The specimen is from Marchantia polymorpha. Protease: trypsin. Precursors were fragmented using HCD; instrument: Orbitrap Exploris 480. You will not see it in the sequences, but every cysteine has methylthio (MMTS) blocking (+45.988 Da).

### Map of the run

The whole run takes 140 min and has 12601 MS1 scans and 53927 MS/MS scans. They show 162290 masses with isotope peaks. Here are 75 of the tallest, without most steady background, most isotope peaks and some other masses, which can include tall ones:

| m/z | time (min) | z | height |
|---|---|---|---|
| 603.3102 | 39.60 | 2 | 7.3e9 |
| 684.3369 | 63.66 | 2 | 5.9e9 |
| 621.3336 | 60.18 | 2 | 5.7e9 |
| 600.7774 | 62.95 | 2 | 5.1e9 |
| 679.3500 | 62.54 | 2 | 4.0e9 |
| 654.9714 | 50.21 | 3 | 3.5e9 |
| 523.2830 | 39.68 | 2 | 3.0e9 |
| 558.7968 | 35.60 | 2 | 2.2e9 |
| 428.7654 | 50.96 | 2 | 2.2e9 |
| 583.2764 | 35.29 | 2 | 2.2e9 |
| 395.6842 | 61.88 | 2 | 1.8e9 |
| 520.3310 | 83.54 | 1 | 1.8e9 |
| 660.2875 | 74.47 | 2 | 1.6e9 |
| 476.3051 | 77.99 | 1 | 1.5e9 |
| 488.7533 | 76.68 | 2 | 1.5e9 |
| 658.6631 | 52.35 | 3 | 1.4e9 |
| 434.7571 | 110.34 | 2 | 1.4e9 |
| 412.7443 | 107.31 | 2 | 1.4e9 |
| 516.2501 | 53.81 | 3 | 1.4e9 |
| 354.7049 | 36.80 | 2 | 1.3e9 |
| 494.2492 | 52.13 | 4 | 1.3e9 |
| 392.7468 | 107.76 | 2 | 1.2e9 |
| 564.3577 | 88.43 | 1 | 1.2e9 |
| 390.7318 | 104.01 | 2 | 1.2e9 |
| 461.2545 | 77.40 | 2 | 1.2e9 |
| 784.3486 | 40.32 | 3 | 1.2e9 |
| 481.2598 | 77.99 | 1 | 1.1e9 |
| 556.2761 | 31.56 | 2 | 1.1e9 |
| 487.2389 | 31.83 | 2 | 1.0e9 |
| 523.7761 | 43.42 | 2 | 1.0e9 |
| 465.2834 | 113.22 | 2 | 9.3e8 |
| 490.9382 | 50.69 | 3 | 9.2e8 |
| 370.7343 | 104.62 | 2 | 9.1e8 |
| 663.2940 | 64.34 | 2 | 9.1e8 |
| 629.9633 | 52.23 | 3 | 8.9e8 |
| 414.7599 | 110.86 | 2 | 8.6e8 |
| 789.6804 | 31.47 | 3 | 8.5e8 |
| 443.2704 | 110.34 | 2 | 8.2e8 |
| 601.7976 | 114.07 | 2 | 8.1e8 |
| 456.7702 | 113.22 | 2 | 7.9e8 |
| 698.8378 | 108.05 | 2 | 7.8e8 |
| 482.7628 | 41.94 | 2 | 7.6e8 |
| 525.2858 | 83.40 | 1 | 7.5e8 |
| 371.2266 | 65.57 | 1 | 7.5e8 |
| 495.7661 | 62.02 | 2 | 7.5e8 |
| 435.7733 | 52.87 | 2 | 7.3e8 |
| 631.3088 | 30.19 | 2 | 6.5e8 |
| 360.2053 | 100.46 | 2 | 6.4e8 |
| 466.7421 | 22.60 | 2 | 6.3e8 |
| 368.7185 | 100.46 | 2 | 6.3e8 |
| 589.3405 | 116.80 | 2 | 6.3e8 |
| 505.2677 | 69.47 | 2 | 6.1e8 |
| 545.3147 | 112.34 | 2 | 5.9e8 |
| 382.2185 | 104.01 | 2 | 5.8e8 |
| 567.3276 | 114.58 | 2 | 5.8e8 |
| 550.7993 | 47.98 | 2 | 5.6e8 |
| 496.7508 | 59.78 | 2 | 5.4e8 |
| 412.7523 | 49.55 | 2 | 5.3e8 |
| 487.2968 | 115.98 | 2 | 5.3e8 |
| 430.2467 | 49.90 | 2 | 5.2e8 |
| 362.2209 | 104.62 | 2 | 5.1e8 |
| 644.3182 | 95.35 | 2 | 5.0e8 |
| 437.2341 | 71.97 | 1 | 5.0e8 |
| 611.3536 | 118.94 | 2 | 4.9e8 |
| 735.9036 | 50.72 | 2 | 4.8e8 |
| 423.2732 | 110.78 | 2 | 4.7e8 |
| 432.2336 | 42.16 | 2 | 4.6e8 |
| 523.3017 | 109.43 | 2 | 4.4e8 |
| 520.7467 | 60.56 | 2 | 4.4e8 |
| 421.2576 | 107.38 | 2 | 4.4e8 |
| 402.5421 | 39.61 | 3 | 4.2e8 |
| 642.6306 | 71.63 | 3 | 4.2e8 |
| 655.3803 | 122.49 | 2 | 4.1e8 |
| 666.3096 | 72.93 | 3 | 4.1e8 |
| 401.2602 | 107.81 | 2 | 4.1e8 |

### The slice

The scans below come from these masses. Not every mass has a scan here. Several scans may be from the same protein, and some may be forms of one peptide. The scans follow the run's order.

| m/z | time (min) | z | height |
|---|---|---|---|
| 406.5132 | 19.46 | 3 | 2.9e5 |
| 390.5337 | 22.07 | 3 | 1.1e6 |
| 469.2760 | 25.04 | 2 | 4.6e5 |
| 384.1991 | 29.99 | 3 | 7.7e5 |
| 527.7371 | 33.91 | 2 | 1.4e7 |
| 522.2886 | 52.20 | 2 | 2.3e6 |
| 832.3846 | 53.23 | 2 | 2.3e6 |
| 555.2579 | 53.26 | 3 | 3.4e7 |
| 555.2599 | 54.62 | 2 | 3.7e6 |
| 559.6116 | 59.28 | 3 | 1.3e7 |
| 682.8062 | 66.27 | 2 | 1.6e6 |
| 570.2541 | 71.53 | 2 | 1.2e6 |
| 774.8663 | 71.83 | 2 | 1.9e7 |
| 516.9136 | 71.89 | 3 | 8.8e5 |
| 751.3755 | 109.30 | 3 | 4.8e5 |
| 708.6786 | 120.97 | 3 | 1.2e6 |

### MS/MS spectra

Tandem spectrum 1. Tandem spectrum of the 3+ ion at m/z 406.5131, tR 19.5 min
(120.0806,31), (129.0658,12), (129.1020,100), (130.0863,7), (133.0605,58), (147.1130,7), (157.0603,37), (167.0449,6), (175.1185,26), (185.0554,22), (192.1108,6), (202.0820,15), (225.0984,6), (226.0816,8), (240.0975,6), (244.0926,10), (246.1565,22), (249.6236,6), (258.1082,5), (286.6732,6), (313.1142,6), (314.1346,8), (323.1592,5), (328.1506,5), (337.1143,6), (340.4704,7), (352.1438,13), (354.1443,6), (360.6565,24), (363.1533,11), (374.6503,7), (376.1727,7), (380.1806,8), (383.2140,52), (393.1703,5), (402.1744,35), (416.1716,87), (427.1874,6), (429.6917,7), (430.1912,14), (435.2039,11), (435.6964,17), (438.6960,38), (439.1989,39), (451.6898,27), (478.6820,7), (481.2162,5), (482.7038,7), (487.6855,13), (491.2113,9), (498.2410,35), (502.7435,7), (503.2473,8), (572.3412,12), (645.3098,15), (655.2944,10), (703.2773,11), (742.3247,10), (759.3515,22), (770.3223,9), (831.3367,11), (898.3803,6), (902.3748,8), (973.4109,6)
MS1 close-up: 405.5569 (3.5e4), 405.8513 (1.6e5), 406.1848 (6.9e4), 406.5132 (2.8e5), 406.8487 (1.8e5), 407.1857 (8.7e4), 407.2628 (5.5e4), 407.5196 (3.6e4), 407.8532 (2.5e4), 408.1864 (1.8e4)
Annotation:
120.0806	F immonium
175.1185	y1
185.0554	b2-NH3
192.1108	y3^2
202.0820	b2
246.1565	y2
249.6236	y4^2
313.1142	b3-H2O
323.1592	y5^2
380.1806	y6^2
383.2140	y3
435.2039	y7-H2O^2
435.6964	y7-NH3^2
481.2162	y4-NH3
498.2410	y4
645.3098	y5
742.3247	y6-NH3
759.3515	y6
Match: SNEQNFDHAR
Match probability: 0.99
Next best: none

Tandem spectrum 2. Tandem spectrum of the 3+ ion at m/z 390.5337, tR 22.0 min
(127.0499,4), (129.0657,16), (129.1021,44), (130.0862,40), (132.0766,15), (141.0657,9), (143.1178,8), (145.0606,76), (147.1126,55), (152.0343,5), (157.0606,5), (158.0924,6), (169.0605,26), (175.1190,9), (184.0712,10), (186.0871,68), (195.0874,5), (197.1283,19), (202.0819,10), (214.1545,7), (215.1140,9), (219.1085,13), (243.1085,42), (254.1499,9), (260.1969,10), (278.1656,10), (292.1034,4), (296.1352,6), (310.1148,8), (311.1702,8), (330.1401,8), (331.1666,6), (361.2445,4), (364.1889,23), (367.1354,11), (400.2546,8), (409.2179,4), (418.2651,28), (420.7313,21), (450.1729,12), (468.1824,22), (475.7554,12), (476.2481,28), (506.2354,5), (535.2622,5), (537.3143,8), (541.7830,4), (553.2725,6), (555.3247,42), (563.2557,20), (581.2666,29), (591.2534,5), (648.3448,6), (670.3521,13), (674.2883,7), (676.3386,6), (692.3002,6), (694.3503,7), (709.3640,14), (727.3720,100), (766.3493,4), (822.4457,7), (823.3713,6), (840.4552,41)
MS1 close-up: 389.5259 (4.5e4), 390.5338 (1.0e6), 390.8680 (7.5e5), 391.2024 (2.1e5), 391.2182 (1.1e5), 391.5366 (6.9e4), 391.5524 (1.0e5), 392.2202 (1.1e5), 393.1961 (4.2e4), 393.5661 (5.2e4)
Annotation:
127.0499	b2-H2O
129.1021	y1-H2O
130.0862	y1-NH3
145.0606	b2
147.1126	y1
158.0924	internal-GQ-CO
184.0712	b3-H2O
186.0871	internal-GQ
195.0874	internal-HG
202.0819	b3
243.1085	internal-GGQ
260.1969	y2
278.1656	y5^2
296.1352	internal-HGT
310.1148	internal-GDH
330.1401	b4
361.2445	y3
364.1889	y7^2
367.1354	internal-GDHG
400.2546	y4-H2O
409.2179	internal-HGTI
418.2651	y4
420.7313	y8^2
475.7554	y9-H2O^2
476.2481	y9-NH3^2
537.3143	y5-H2O
541.7830	y11^2
555.3247	y5
670.3521	y6
709.3640	y7-H2O
727.3720	y7
822.4457	y8-H2O
840.4552	y8
Match: SGGQIGDHGTIK
Match probability: 0.99
Next best: none

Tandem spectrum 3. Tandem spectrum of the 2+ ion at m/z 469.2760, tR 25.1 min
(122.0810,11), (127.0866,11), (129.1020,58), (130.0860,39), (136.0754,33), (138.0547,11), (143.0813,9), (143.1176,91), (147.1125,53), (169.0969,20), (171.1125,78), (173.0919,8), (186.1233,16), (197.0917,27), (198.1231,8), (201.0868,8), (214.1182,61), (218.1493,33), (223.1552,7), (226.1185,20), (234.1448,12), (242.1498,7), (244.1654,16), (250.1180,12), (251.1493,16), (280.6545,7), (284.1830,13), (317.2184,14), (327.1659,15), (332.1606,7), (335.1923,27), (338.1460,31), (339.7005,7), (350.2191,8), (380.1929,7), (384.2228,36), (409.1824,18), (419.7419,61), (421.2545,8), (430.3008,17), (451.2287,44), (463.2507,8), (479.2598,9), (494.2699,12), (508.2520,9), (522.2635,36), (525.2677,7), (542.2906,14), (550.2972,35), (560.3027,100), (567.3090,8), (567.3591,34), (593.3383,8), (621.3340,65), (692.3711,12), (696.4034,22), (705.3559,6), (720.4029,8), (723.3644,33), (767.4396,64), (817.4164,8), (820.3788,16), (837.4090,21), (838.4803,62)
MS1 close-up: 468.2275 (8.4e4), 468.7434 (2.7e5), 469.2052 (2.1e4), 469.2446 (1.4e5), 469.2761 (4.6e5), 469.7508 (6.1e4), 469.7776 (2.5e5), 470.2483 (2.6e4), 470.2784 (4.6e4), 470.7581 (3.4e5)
Annotation:
129.1020	y1-H2O
130.0860	y1-NH3
143.0813	internal-AA
143.1176	a2
147.1125	y1
171.1125	b2
173.0919	internal-AE-CO
201.0868	internal-AE
218.1493	y2
223.1552	internal-HL-CO
242.1498	b3
251.1493	internal-HL
284.1830	y5^2
317.2184	y3
338.1460	internal-AEH
339.7005	y6-H2O^2
350.2191	internal-HLV
380.1929	internal-EHL
384.2228	y7^2
409.1824	internal-AAEH
419.7419	y8^2
421.2545	internal-HLVA
430.3008	y4
451.2287	internal-AEHL
479.2598	internal-EHLV
508.2520	b5
567.3591	y5
593.3383	a6
621.3340	b6
696.4034	y6
720.4029	b7
767.4396	y7
838.4803	y8
Match: VAAEHLVAK
Match probability: 0.99
Next best: none
Looks chimeric with: VNYPQTSK (2+, m/z 468.74): b2 214.1182, y2 234.1448, y3 335.1923, y4 463.2507, y5 560.3027, y6 723.3644, y7 837.4090

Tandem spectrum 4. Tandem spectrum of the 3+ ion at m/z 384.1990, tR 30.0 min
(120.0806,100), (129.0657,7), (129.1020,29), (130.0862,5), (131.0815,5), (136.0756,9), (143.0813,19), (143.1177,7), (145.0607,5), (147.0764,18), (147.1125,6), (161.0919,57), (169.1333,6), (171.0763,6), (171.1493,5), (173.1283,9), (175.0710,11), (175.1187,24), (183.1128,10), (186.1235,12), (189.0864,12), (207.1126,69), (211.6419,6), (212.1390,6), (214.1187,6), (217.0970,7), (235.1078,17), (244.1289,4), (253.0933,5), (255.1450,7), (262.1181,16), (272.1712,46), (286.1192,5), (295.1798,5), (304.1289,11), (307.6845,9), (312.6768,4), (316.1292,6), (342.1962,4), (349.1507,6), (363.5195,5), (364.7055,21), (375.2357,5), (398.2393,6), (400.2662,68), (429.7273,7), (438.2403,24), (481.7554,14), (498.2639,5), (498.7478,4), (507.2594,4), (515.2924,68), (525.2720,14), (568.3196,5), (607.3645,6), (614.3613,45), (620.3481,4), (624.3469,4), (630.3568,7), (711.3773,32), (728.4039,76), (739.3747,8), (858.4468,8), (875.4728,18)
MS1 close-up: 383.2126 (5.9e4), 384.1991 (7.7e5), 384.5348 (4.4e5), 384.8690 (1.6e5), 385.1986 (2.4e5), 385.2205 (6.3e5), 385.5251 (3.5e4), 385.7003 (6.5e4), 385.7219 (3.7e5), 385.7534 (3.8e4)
Annotation:
120.0806	F immonium
147.0764	internal-SS-CO
161.0919	a2
171.0763	b2-H2O
175.0710	internal-SS
175.1187	y1
186.1235	internal-NV-CO
189.0864	b2
207.1126	internal-SF-CO
214.1187	internal-NV
217.0970	internal-SF-H2O
235.1078	internal-SF
244.1289	internal-DK
255.1450	y2-NH3
262.1181	internal-FN
272.1712	y2
307.6845	y5^2
349.1507	internal-SFN
364.7055	y6^2
400.2662	y3
429.7273	y7-NH3^2
438.2403	y7^2
481.7554	y8^2
498.2639	y4-NH3
515.2924	y4
525.2720	y9^2
614.3613	y5
711.3773	y6-NH3
728.4039	y6
858.4468	y7-NH3
875.4728	y7
Match: TSSFNVDKPR
Match probability: 0.99
Next best: none

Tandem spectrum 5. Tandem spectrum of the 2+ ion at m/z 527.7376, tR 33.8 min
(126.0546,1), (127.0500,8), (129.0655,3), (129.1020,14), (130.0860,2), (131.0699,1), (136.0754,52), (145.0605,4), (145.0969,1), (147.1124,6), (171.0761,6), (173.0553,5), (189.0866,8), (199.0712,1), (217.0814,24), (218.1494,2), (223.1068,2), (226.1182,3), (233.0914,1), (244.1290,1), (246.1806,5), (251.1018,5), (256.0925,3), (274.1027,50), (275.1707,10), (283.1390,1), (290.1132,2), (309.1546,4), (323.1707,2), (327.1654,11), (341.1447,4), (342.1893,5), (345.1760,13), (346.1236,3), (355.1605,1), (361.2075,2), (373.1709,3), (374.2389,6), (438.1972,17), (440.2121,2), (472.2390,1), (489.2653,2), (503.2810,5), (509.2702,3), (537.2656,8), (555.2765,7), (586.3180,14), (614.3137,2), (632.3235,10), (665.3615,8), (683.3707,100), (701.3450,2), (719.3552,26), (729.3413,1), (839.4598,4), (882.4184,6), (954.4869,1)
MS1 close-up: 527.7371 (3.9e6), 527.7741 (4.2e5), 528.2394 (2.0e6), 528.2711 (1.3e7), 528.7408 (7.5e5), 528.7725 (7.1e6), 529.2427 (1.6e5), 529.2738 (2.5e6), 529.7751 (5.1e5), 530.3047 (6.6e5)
Annotation:
129.1020	y1-H2O
130.0860	y1-NH3
136.0754	Y immonium
145.0605	a2
147.1124	y1
173.0553	b2
218.1494	y2
275.1707	y3
346.1236	internal-SEE
374.2389	y4
503.2810	y5
614.3137	y6-H2O
632.3235	y6
701.3450	y7-H2O
719.3552	y7
882.4184	y8
Match: GDYSEEVGAK
Match probability: 0.99
Next best: none

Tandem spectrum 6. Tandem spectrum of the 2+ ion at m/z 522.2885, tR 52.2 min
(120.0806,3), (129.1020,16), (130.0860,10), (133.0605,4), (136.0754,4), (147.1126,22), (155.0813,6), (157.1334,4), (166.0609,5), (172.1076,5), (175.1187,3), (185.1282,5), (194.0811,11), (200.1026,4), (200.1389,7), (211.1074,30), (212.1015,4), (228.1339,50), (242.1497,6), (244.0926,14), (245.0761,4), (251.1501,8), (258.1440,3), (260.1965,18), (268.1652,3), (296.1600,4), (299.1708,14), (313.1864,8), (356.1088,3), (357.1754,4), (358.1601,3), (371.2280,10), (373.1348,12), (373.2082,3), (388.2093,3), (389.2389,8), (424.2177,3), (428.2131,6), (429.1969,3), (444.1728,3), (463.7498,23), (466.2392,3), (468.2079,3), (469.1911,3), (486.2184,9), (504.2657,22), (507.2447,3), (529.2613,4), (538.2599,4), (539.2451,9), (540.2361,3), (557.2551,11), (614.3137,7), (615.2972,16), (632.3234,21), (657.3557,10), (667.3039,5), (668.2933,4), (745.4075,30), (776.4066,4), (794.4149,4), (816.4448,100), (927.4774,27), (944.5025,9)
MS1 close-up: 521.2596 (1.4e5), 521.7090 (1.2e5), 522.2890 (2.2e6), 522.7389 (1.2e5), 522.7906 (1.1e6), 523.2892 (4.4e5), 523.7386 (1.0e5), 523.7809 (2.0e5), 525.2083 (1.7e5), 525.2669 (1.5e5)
Annotation:
129.1020	y1-H2O
130.0860	y1-NH3
147.1126	y1
157.1334	internal-AL-CO
172.1076	internal-QA-CO
185.1282	internal-AL
200.1026	internal-QA
200.1389	a2
211.1074	b2-NH3
228.1339	b2
242.1497	internal-LQ
244.0926	internal-QD
245.0761	internal-DE
260.1965	y2
299.1708	b3
313.1864	internal-QAL
357.1754	internal-LQD
358.1601	internal-DEL
371.2280	y3-H2O
373.1348	internal-QDE
373.2082	y6^2
389.2389	y3
428.2131	internal-ALQD
463.7498	y8-H2O^2
486.2184	internal-LQDE
504.2657	y4
614.3137	y5-H2O
615.2972	y5-NH3
632.3234	y5
745.4075	y6
816.4448	y7
927.4774	y8-NH3
944.5025	y8
Match: VQALQDELK
Match probability: 0.99
Next best: none

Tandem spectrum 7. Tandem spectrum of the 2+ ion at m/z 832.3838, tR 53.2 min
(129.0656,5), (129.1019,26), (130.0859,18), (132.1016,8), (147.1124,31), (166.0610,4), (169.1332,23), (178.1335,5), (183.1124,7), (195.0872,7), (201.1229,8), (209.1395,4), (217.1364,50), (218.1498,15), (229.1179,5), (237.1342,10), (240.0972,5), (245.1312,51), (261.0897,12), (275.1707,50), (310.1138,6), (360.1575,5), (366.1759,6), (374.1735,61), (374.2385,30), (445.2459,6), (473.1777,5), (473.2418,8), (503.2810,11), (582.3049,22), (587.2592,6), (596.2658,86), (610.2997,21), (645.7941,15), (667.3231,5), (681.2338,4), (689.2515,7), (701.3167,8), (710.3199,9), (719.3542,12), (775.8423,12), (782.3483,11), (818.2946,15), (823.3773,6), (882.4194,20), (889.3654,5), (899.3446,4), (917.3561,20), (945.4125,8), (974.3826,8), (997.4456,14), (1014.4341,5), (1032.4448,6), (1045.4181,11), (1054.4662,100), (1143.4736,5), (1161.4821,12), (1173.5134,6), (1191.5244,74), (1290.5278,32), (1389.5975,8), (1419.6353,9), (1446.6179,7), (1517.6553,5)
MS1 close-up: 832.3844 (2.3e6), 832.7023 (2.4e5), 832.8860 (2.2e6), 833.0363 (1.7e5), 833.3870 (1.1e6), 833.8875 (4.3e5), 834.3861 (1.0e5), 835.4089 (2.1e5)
Compared with scan 5, the neutral mass is about 609.29 Da heavier. The peaks in common include scan 5's y1, y2, y3, y4, y5, y7 and y8. Moved by the same mass: that scan's b2 to 782.3483 (b7 here).
Annotation:
129.0656	internal-GA
129.1019	y1-H2O
130.0859	y1-NH3
147.1124	y1
195.0872	internal-HG
201.1229	y2-NH3
209.1395	internal-VH-CO
217.1364	a2
218.1498	y2
229.1179	internal-EV
237.1342	internal-VH
245.1312	b2
261.0897	internal-ME
275.1707	y3
310.1138	internal-HGD
360.1575	internal-MEV
366.1759	internal-EVH
374.1735	b3
374.2385	y4
445.2459	a4
473.1777	internal-HGDY
473.2418	b4
503.2810	y5
582.3049	a5
587.2592	y11-H2O^2
596.2658	y11^2
610.2997	b5
645.7941	y12^2
667.3231	b6
701.3167	y13-H2O^2
710.3199	y13^2
719.3542	y7
775.8423	y14^2
782.3483	b7
823.3773	precursor-H2O^2
882.4194	y8
945.4125	b8
997.4456	y9
1014.4341	b9-H2O
1032.4448	b9
1054.4662	y10
1143.4736	b10-H2O
1161.4821	b10
1173.5134	y11-H2O
1191.5244	y11
1290.5278	b11
1389.5975	b12
1419.6353	y13
1446.6179	b13
1517.6553	b14
Match: LMEVHGDYSEEVGAK
Match probability: 0.99
Next best: none

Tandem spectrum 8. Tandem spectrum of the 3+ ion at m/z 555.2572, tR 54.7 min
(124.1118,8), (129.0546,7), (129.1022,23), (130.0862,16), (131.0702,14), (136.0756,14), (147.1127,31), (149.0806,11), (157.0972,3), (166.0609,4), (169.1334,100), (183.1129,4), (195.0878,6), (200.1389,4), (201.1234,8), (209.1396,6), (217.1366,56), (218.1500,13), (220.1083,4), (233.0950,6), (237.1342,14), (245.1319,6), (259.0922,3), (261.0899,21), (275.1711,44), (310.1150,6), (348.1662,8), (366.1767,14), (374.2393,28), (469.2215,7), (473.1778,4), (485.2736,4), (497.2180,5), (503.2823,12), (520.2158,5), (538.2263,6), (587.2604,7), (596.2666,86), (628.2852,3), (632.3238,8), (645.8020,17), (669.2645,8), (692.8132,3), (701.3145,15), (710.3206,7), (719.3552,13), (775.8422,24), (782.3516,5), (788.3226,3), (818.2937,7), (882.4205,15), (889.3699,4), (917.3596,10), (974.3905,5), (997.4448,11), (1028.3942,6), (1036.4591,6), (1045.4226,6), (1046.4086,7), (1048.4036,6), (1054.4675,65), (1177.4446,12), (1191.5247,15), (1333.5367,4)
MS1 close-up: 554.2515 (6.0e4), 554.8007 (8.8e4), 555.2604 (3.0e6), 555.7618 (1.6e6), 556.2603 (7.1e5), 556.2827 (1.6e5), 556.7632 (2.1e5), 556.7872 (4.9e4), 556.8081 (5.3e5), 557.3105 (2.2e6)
Same neutral mass as scan 7, in a different charge state. The peaks in common include that scan's y8, y9, y10, y11, y11^2, y12^2, y13^2 and y14^2.
Annotation:
129.1022	y1-H2O
130.0862	y1-NH3
136.0756	Y immonium
147.1127	y1
157.0972	internal-VG
195.0878	internal-HG
200.1389	y2-H2O
201.1234	y2-NH3
209.1396	internal-VH-CO
217.1366	a2
218.1500	y2
233.0950	internal-ME-CO
237.1342	internal-VH
245.1319	b2
259.0922	internal-EE
261.0899	internal-ME
275.1711	y3
310.1150	internal-HGD
348.1662	internal-EVH-H2O
366.1767	internal-EVH
374.2393	y4
473.1778	internal-HGDY
485.2736	y5-H2O
497.2180	internal-MEVH
503.2823	y5
587.2604	y11-H2O^2
596.2666	y11^2
632.3238	y6
645.8020	y12^2
701.3145	y13-H2O^2
710.3206	y13^2
719.3552	y7
775.8422	y14^2
782.3516	b7
882.4205	y8
997.4448	y9
1036.4591	y10-H2O
1054.4675	y10
1191.5247	y11
Match: LMEVHGDYSEEVGAK
Match probability: 0.99
Next best: none

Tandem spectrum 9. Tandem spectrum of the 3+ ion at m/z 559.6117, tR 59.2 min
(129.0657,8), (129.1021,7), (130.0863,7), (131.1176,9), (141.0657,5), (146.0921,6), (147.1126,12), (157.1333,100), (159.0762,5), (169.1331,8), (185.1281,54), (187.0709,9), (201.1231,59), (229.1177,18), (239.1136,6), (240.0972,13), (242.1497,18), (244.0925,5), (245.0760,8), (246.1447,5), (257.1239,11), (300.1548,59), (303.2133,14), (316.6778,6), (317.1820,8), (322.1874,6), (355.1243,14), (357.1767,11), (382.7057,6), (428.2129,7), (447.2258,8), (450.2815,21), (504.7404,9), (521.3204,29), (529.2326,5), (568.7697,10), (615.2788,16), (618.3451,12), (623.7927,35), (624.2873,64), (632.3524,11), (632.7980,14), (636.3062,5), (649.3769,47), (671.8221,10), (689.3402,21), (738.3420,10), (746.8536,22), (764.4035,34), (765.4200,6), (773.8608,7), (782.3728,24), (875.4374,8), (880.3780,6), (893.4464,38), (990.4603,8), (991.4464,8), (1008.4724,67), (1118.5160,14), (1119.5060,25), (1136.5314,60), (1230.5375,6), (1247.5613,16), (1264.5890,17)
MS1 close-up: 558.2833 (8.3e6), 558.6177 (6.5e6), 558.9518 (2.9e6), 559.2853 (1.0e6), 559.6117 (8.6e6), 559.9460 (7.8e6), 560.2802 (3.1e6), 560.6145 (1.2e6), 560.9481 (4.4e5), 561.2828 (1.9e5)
Annotation:
129.1021	y1-H2O
130.0863	y1-NH3
147.1126	y1
157.1333	a2
159.0762	internal-AD-CO
185.1281	b2
187.0709	internal-AD
201.1231	internal-DL-CO
229.1177	internal-DL
242.1497	internal-LQ
244.0925	internal-QD
245.0760	internal-DE
257.1239	internal-QQ
300.1548	b3
303.2133	y2
316.6778	y5-NH3^2
357.1767	internal-DLQ
382.7057	y6^2
428.2129	internal-ADLQ
447.2258	y7^2
450.2815	y3
504.7404	y8^2
521.3204	y4
568.7697	y9^2
623.7927	y10-H2O^2
624.2873	y10-NH3^2
632.3524	y5-NH3
632.7980	y10^2
649.3769	y5
689.3402	y11^2
738.3420	y12-NH3^2
746.8536	y12^2
764.4035	y6
773.8608	y13-NH3^2
782.3728	y13^2
875.4374	y7-H2O
893.4464	y7
990.4603	y8-H2O
991.4464	y8-NH3
1008.4724	y8
1118.5160	y9-H2O
1119.5060	y9-NH3
1136.5314	y9
1247.5613	y10-NH3
1264.5890	y10
Match: LADLQQDEDQAFRK
Match probability: 0.99
Next best: none

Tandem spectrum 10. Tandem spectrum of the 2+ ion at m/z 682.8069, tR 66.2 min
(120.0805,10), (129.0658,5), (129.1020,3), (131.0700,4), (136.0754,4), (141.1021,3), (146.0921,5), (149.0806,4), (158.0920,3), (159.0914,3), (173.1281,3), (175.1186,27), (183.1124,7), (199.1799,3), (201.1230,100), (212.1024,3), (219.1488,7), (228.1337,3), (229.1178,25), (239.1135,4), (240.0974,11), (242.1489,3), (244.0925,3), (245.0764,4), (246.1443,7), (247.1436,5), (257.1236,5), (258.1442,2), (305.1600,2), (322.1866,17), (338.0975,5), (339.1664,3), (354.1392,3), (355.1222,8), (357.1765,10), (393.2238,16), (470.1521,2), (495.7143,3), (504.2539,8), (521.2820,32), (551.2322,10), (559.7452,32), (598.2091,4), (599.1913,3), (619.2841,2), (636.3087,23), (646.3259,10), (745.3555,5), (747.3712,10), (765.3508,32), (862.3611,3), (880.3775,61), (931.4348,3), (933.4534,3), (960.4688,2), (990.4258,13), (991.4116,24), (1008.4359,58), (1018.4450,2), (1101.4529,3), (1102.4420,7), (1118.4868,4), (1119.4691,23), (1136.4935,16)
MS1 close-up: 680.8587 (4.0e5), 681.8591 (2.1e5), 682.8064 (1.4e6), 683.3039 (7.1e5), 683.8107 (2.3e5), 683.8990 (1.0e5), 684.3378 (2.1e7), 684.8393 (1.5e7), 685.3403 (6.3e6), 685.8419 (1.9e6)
Annotation:
120.0805	F immonium
158.0920	y1-NH3
175.1186	y1
201.1230	a2
229.1178	b2
242.1489	internal-LQ
244.0925	internal-QD
245.0764	internal-DE
257.1236	internal-QQ
305.1600	y2-NH3
322.1866	y2
339.1664	b3-H2O
357.1765	b3
393.2238	y3
495.7143	y8-H2O^2
504.2539	y4-NH3
521.2820	y4
559.7452	y9-H2O^2
619.2841	y5-NH3
636.3087	y5
765.3508	y6
862.3611	y7-H2O
880.3775	y7
990.4258	y8-H2O
991.4116	y8-NH3
1008.4359	y8
1118.4868	y9-H2O
1119.4691	y9-NH3
1136.4935	y9
Match: DLQQDEDQAFR
Match probability: 0.99
Next best: none

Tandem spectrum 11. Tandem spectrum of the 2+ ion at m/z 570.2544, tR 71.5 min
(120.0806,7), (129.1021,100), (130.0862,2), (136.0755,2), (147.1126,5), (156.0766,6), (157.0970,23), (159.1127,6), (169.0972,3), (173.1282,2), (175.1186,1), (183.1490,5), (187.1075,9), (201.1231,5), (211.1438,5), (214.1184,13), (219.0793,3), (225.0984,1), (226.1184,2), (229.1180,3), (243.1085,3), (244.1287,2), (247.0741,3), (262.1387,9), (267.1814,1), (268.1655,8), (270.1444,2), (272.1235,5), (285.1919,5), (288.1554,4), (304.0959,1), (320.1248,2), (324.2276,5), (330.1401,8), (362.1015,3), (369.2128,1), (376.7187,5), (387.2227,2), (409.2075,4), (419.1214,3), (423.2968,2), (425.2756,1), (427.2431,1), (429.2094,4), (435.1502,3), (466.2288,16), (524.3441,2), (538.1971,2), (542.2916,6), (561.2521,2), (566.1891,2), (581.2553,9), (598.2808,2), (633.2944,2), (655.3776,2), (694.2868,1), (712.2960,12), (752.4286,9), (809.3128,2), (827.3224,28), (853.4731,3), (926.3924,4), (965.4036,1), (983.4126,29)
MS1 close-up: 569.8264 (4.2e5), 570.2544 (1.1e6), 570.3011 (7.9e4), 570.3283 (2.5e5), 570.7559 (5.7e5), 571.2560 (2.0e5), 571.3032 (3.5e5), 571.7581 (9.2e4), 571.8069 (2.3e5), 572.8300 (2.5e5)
Annotation:
120.0806	F immonium
129.1021	a2
130.0862	y1-NH3
147.1126	y1
157.0970	b2
214.1184	b3
219.0793	internal-DM-CO
244.1287	y2-H2O
247.0741	internal-DM
262.1387	y2
272.1235	internal-GVD
304.0959	internal-MDG
320.1248	internal-DGF
362.1015	internal-DMD
409.2075	y3
419.1214	internal-DMDG
435.1502	internal-DGFD
466.2288	y4
561.2521	precursor-H2O^2
581.2553	y5
694.2868	y6-H2O
712.2960	y6
809.3128	y7-H2O
827.3224	y7
926.3924	y8
965.4036	y9-H2O
983.4126	y9
Match: GVGVDMDGFDK
Match probability: 0.99
Next best: none

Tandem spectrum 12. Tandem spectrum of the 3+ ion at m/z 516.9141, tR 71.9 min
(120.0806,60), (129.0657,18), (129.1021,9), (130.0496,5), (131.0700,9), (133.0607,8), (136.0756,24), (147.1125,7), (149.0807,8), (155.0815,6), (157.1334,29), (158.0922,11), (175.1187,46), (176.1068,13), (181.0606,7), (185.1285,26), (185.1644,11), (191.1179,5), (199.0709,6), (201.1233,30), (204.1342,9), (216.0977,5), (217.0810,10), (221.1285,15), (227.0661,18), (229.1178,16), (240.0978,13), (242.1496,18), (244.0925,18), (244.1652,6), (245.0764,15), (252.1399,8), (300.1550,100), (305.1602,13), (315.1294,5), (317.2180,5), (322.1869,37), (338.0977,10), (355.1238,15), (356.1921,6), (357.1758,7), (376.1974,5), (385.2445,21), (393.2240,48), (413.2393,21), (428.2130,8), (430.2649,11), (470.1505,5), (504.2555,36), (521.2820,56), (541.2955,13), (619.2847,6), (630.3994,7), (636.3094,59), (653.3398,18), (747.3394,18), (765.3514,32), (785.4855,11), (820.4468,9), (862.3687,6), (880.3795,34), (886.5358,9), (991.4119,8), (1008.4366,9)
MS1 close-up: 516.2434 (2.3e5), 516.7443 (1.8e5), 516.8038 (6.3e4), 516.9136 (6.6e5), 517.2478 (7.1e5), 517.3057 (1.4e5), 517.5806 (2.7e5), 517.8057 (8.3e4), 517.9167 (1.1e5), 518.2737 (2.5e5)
Compared with scan 9, the neutral mass is about 128.09 Da lighter. Shared peaks include scan 9's b2 and b3. Moved by the same mass: that scan's y2 to 175.1187 (y1 here), y3 to 322.1869 (y2 here), y4 to 393.2240 (y3 here), y5 to 521.2820 (y4 here), y6 to 636.3094 (y5 here).
Annotation:
120.0806	F immonium
157.1334	a2
158.0922	y1-NH3
175.1187	y1
185.1285	b2
201.1233	internal-DL-CO
216.0977	internal-QD-CO
217.0810	internal-DE-CO
227.0661	internal-DE-H2O
229.1178	internal-DL
242.1496	internal-LQ
244.0925	internal-QD
245.0764	internal-DE
300.1550	b3
305.1602	y2-NH3
315.1294	internal-DQA
322.1869	y2
357.1758	internal-DLQ
376.1974	y3-NH3
385.2445	a4
393.2240	y3
413.2393	b4
428.2130	internal-ADLQ
504.2555	y4-NH3
521.2820	y4
541.2955	b5
619.2847	y5-NH3
636.3094	y5
747.3394	y6-H2O
765.3514	y6
862.3687	y7-H2O
880.3795	y7
991.4119	y8-NH3
1008.4366	y8
Match: LADLQQDEDQAFR
Match probability: 0.99
Next best: none

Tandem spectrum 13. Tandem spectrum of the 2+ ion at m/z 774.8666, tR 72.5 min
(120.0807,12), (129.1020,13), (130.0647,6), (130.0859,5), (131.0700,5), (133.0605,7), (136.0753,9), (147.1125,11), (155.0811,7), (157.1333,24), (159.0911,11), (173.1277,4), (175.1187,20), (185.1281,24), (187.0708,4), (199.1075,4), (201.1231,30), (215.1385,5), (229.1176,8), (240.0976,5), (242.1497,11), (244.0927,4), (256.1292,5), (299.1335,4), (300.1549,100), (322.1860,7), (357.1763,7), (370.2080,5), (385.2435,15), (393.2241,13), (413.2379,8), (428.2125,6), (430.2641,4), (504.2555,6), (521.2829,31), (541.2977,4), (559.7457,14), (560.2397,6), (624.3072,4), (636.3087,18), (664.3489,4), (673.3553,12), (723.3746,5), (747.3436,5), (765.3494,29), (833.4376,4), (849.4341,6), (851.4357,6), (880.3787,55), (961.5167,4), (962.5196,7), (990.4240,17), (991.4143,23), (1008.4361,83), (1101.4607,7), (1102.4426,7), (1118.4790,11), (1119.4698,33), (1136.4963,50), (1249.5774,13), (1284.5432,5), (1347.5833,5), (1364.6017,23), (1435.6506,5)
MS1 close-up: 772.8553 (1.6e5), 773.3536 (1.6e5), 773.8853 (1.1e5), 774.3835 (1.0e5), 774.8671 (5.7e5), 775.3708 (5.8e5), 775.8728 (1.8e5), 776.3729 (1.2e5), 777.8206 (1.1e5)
Same neutral mass as scan 12, in a different charge state. Recurring here: that scan's y1, y2, y3, y4, y5, y6, y7 and y8.
Annotation:
120.0807	F immonium
157.1333	a2
175.1187	y1
185.1281	b2
187.0708	internal-AD
201.1231	internal-DL-CO
229.1176	internal-DL
242.1497	internal-LQ
244.0927	internal-QD
300.1549	b3
322.1860	y2
357.1763	internal-DLQ
370.2080	internal-LQQ
385.2435	a4
393.2241	y3
413.2379	b4
428.2125	internal-ADLQ
504.2555	y4-NH3
521.2829	y4
541.2977	b5
559.7457	y9-H2O^2
560.2397	y9-NH3^2
636.3087	y5
747.3436	y6-H2O
765.3494	y6
880.3787	y7
990.4240	y8-H2O
991.4143	y8-NH3
1008.4361	y8
1118.4790	y9-H2O
1119.4698	y9-NH3
1136.4963	y9
1249.5774	y10
1347.5833	y11-NH3
1364.6017	y11
1435.6506	y12
Match: LADLQQDEDQAFR
Match probability: 0.99
Next best: none

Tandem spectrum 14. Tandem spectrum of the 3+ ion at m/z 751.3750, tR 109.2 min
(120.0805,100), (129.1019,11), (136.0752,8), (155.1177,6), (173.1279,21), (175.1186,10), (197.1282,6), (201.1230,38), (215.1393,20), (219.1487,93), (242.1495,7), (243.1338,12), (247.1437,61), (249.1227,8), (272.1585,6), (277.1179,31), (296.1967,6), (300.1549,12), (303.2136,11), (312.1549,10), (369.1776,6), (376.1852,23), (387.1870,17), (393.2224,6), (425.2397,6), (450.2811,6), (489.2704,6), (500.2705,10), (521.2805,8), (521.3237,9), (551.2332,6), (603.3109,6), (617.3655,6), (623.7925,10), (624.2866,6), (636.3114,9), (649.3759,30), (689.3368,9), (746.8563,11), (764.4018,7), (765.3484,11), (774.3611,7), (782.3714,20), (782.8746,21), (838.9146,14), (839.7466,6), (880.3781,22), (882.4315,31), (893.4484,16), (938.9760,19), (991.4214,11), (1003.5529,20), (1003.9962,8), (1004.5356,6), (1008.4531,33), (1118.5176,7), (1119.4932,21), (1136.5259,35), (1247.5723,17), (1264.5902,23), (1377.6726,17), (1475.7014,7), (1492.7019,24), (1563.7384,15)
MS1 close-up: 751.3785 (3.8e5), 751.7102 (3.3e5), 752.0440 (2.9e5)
Against scan 9, the neutral mass is about 575.29 Da heavier. Shared peaks include scan 9's y5, y6, y7, y9, y10, y11^2, y12^2 and y13^2.
Annotation:
120.0805	F immonium
129.1019	y1-H2O
173.1279	internal-IS-CO
201.1230	internal-IS
215.1393	internal-EI-CO
219.1487	a2
242.1495	internal-LQ
243.1338	internal-EI
247.1437	b2
249.1227	internal-FE-CO
272.1585	internal-SLA
277.1179	internal-FE
300.1549	internal-LAD
303.2136	y2
376.1852	b3
387.1870	internal-SLAD
450.2811	y3
489.2704	b4
521.3237	y4
623.7925	y10-H2O^2
624.2866	y10-NH3^2
649.3759	y5
689.3368	y11^2
746.8563	y12^2
764.4018	y6
782.3714	y13^2
782.8746	y13^2 13C
838.9146	y14^2
882.4315	y15^2
893.4484	y7
938.9760	y16^2
1118.5176	y9-H2O
1136.5259	y9
1247.5723	y10-NH3
1264.5902	y10
1377.6726	y11
1492.7019	y12
1563.7384	y13
Match: VFEISLADLQQDEDQAFRK
Match probability: 0.99
Next best: none

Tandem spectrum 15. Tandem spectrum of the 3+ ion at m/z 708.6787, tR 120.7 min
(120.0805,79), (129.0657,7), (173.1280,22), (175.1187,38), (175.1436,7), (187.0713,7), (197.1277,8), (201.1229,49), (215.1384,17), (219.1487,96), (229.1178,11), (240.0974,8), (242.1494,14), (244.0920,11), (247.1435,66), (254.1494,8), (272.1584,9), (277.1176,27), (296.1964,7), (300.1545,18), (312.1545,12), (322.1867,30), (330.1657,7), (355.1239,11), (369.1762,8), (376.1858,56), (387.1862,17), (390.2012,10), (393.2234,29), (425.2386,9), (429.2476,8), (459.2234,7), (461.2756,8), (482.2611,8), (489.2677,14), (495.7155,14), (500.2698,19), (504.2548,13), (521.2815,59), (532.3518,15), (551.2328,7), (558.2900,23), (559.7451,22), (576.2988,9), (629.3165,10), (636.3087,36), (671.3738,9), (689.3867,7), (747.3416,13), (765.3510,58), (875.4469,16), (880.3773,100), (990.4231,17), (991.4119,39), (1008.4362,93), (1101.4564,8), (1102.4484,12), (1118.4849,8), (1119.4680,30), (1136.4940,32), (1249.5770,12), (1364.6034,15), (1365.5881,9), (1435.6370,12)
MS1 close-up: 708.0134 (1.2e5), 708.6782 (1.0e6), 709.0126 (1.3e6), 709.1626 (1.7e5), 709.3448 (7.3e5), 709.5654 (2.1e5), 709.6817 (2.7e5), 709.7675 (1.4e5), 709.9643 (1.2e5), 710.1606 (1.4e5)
Relative to scan 14, the neutral mass is about 128.09 Da lighter. Recurring here: that scan's b2, b3 and b4. Moved by the same mass: that scan's y2 to 175.1187 (y1 here), y3 to 322.1867 (y2 here), y5 to 521.2815 (y4 here), y6 to 636.3087 (y5 here), y7 to 765.3510 (y6 here).
Annotation:
120.0805	F immonium
173.1280	internal-IS-CO
175.1187	y1
187.0713	internal-AD
201.1229	internal-IS
219.1487	a2
229.1178	internal-DL
242.1494	internal-LQ
244.0920	internal-QD
247.1435	b2
254.1494	internal-SLA-H2O
272.1584	internal-SLA
277.1176	internal-FE
300.1545	internal-LAD
312.1545	internal-EIS-H2O
322.1867	y2
330.1657	internal-EIS
376.1858	b3
387.1862	internal-SLAD
390.2012	internal-FEI
393.2234	y3
461.2756	a4
489.2677	b4
495.7155	y8-H2O^2
504.2548	y4-NH3
521.2815	y4
558.2900	b5-H2O
559.7451	y9-H2O^2
576.2988	b5
636.3087	y5
671.3738	b6-H2O
689.3867	b6
747.3416	y6-H2O
765.3510	y6
875.4469	b8
880.3773	y7
990.4231	y8-H2O
991.4119	y8-NH3
1008.4362	y8
1118.4849	y9-H2O
1119.4680	y9-NH3
1136.4940	y9
1249.5770	y10
1364.6034	y11
1435.6370	y12
Match: VFEISLADLQQDEDQAFR
Match probability: 0.99
Next best: none

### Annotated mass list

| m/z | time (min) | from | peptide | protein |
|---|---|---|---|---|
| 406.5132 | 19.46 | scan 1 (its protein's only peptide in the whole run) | SNEQNFDHAR | Uncharacterized protein (A0A176WHV0) (rests on one peptide) |
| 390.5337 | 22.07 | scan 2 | SGGQIGDHGTIK | Probable alanine--tRNA ligase, chloroplastic (A0A176WPA5) |
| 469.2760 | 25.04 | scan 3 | VAAEHLVAK | Probable alanine--tRNA ligase, chloroplastic (A0A176WPA5) |
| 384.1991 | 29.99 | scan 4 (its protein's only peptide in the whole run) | TSSFNVDKPR | OVATE domain-containing protein (A0A176VRN0) (rests on one peptide) |
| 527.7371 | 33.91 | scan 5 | GDYSEEVGAK | Small ribosomal subunit protein eS1 (A0AAF6BMW7) |
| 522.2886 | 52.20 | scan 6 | VQALQDELK | Probable alanine--tRNA ligase, chloroplastic (A0A176WPA5) |
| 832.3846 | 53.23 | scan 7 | LMEVHGDYSEEVGAK | Small ribosomal subunit protein eS1 (A0AAF6BMW7) |
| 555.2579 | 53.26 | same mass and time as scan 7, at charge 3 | LMEVHGDYSEEVGAK | Small ribosomal subunit protein eS1 (A0AAF6BMW7) |
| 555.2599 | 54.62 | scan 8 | LMEVHGDYSEEVGAK | Small ribosomal subunit protein eS1 (A0AAF6BMW7) |
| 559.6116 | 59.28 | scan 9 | LADLQQDEDQAFRK | Small ribosomal subunit protein eS1 (A0AAF6BMW7) |
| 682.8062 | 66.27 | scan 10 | DLQQDEDQAFR | Small ribosomal subunit protein eS1 (A0AAF6BMW7) |
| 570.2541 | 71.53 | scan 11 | GVGVDMDGFDK | Probable alanine--tRNA ligase, chloroplastic (A0A176WPA5) |
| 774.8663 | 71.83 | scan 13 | LADLQQDEDQAFR | Small ribosomal subunit protein eS1 (A0AAF6BMW7) |
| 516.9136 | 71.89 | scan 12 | LADLQQDEDQAFR | Small ribosomal subunit protein eS1 (A0AAF6BMW7) |
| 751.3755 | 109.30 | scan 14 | VFEISLADLQQDEDQAFRK | Small ribosomal subunit protein eS1 (A0AAF6BMW7) |
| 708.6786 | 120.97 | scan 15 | VFEISLADLQQDEDQAFR | Small ribosomal subunit protein eS1 (A0AAF6BMW7) |

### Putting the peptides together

- Scans 2, 3, 6 and 11: 4 peptides of Probable alanine--tRNA ligase, chloroplastic (AXG93_1864s1150, A0A176WPA5). These scans cover residues 506-516, 596-607, 832-840 and 890-898 of its 984 residues.
- Scans 5, 7, 8, 9, 10, 12, 13, 14 and 15: 7 peptides of Small ribosomal subunit protein eS1 (Mp_6g02810, A0AAF6BMW7). These scans cover residues 65-83 and 228-242 of its 263 residues.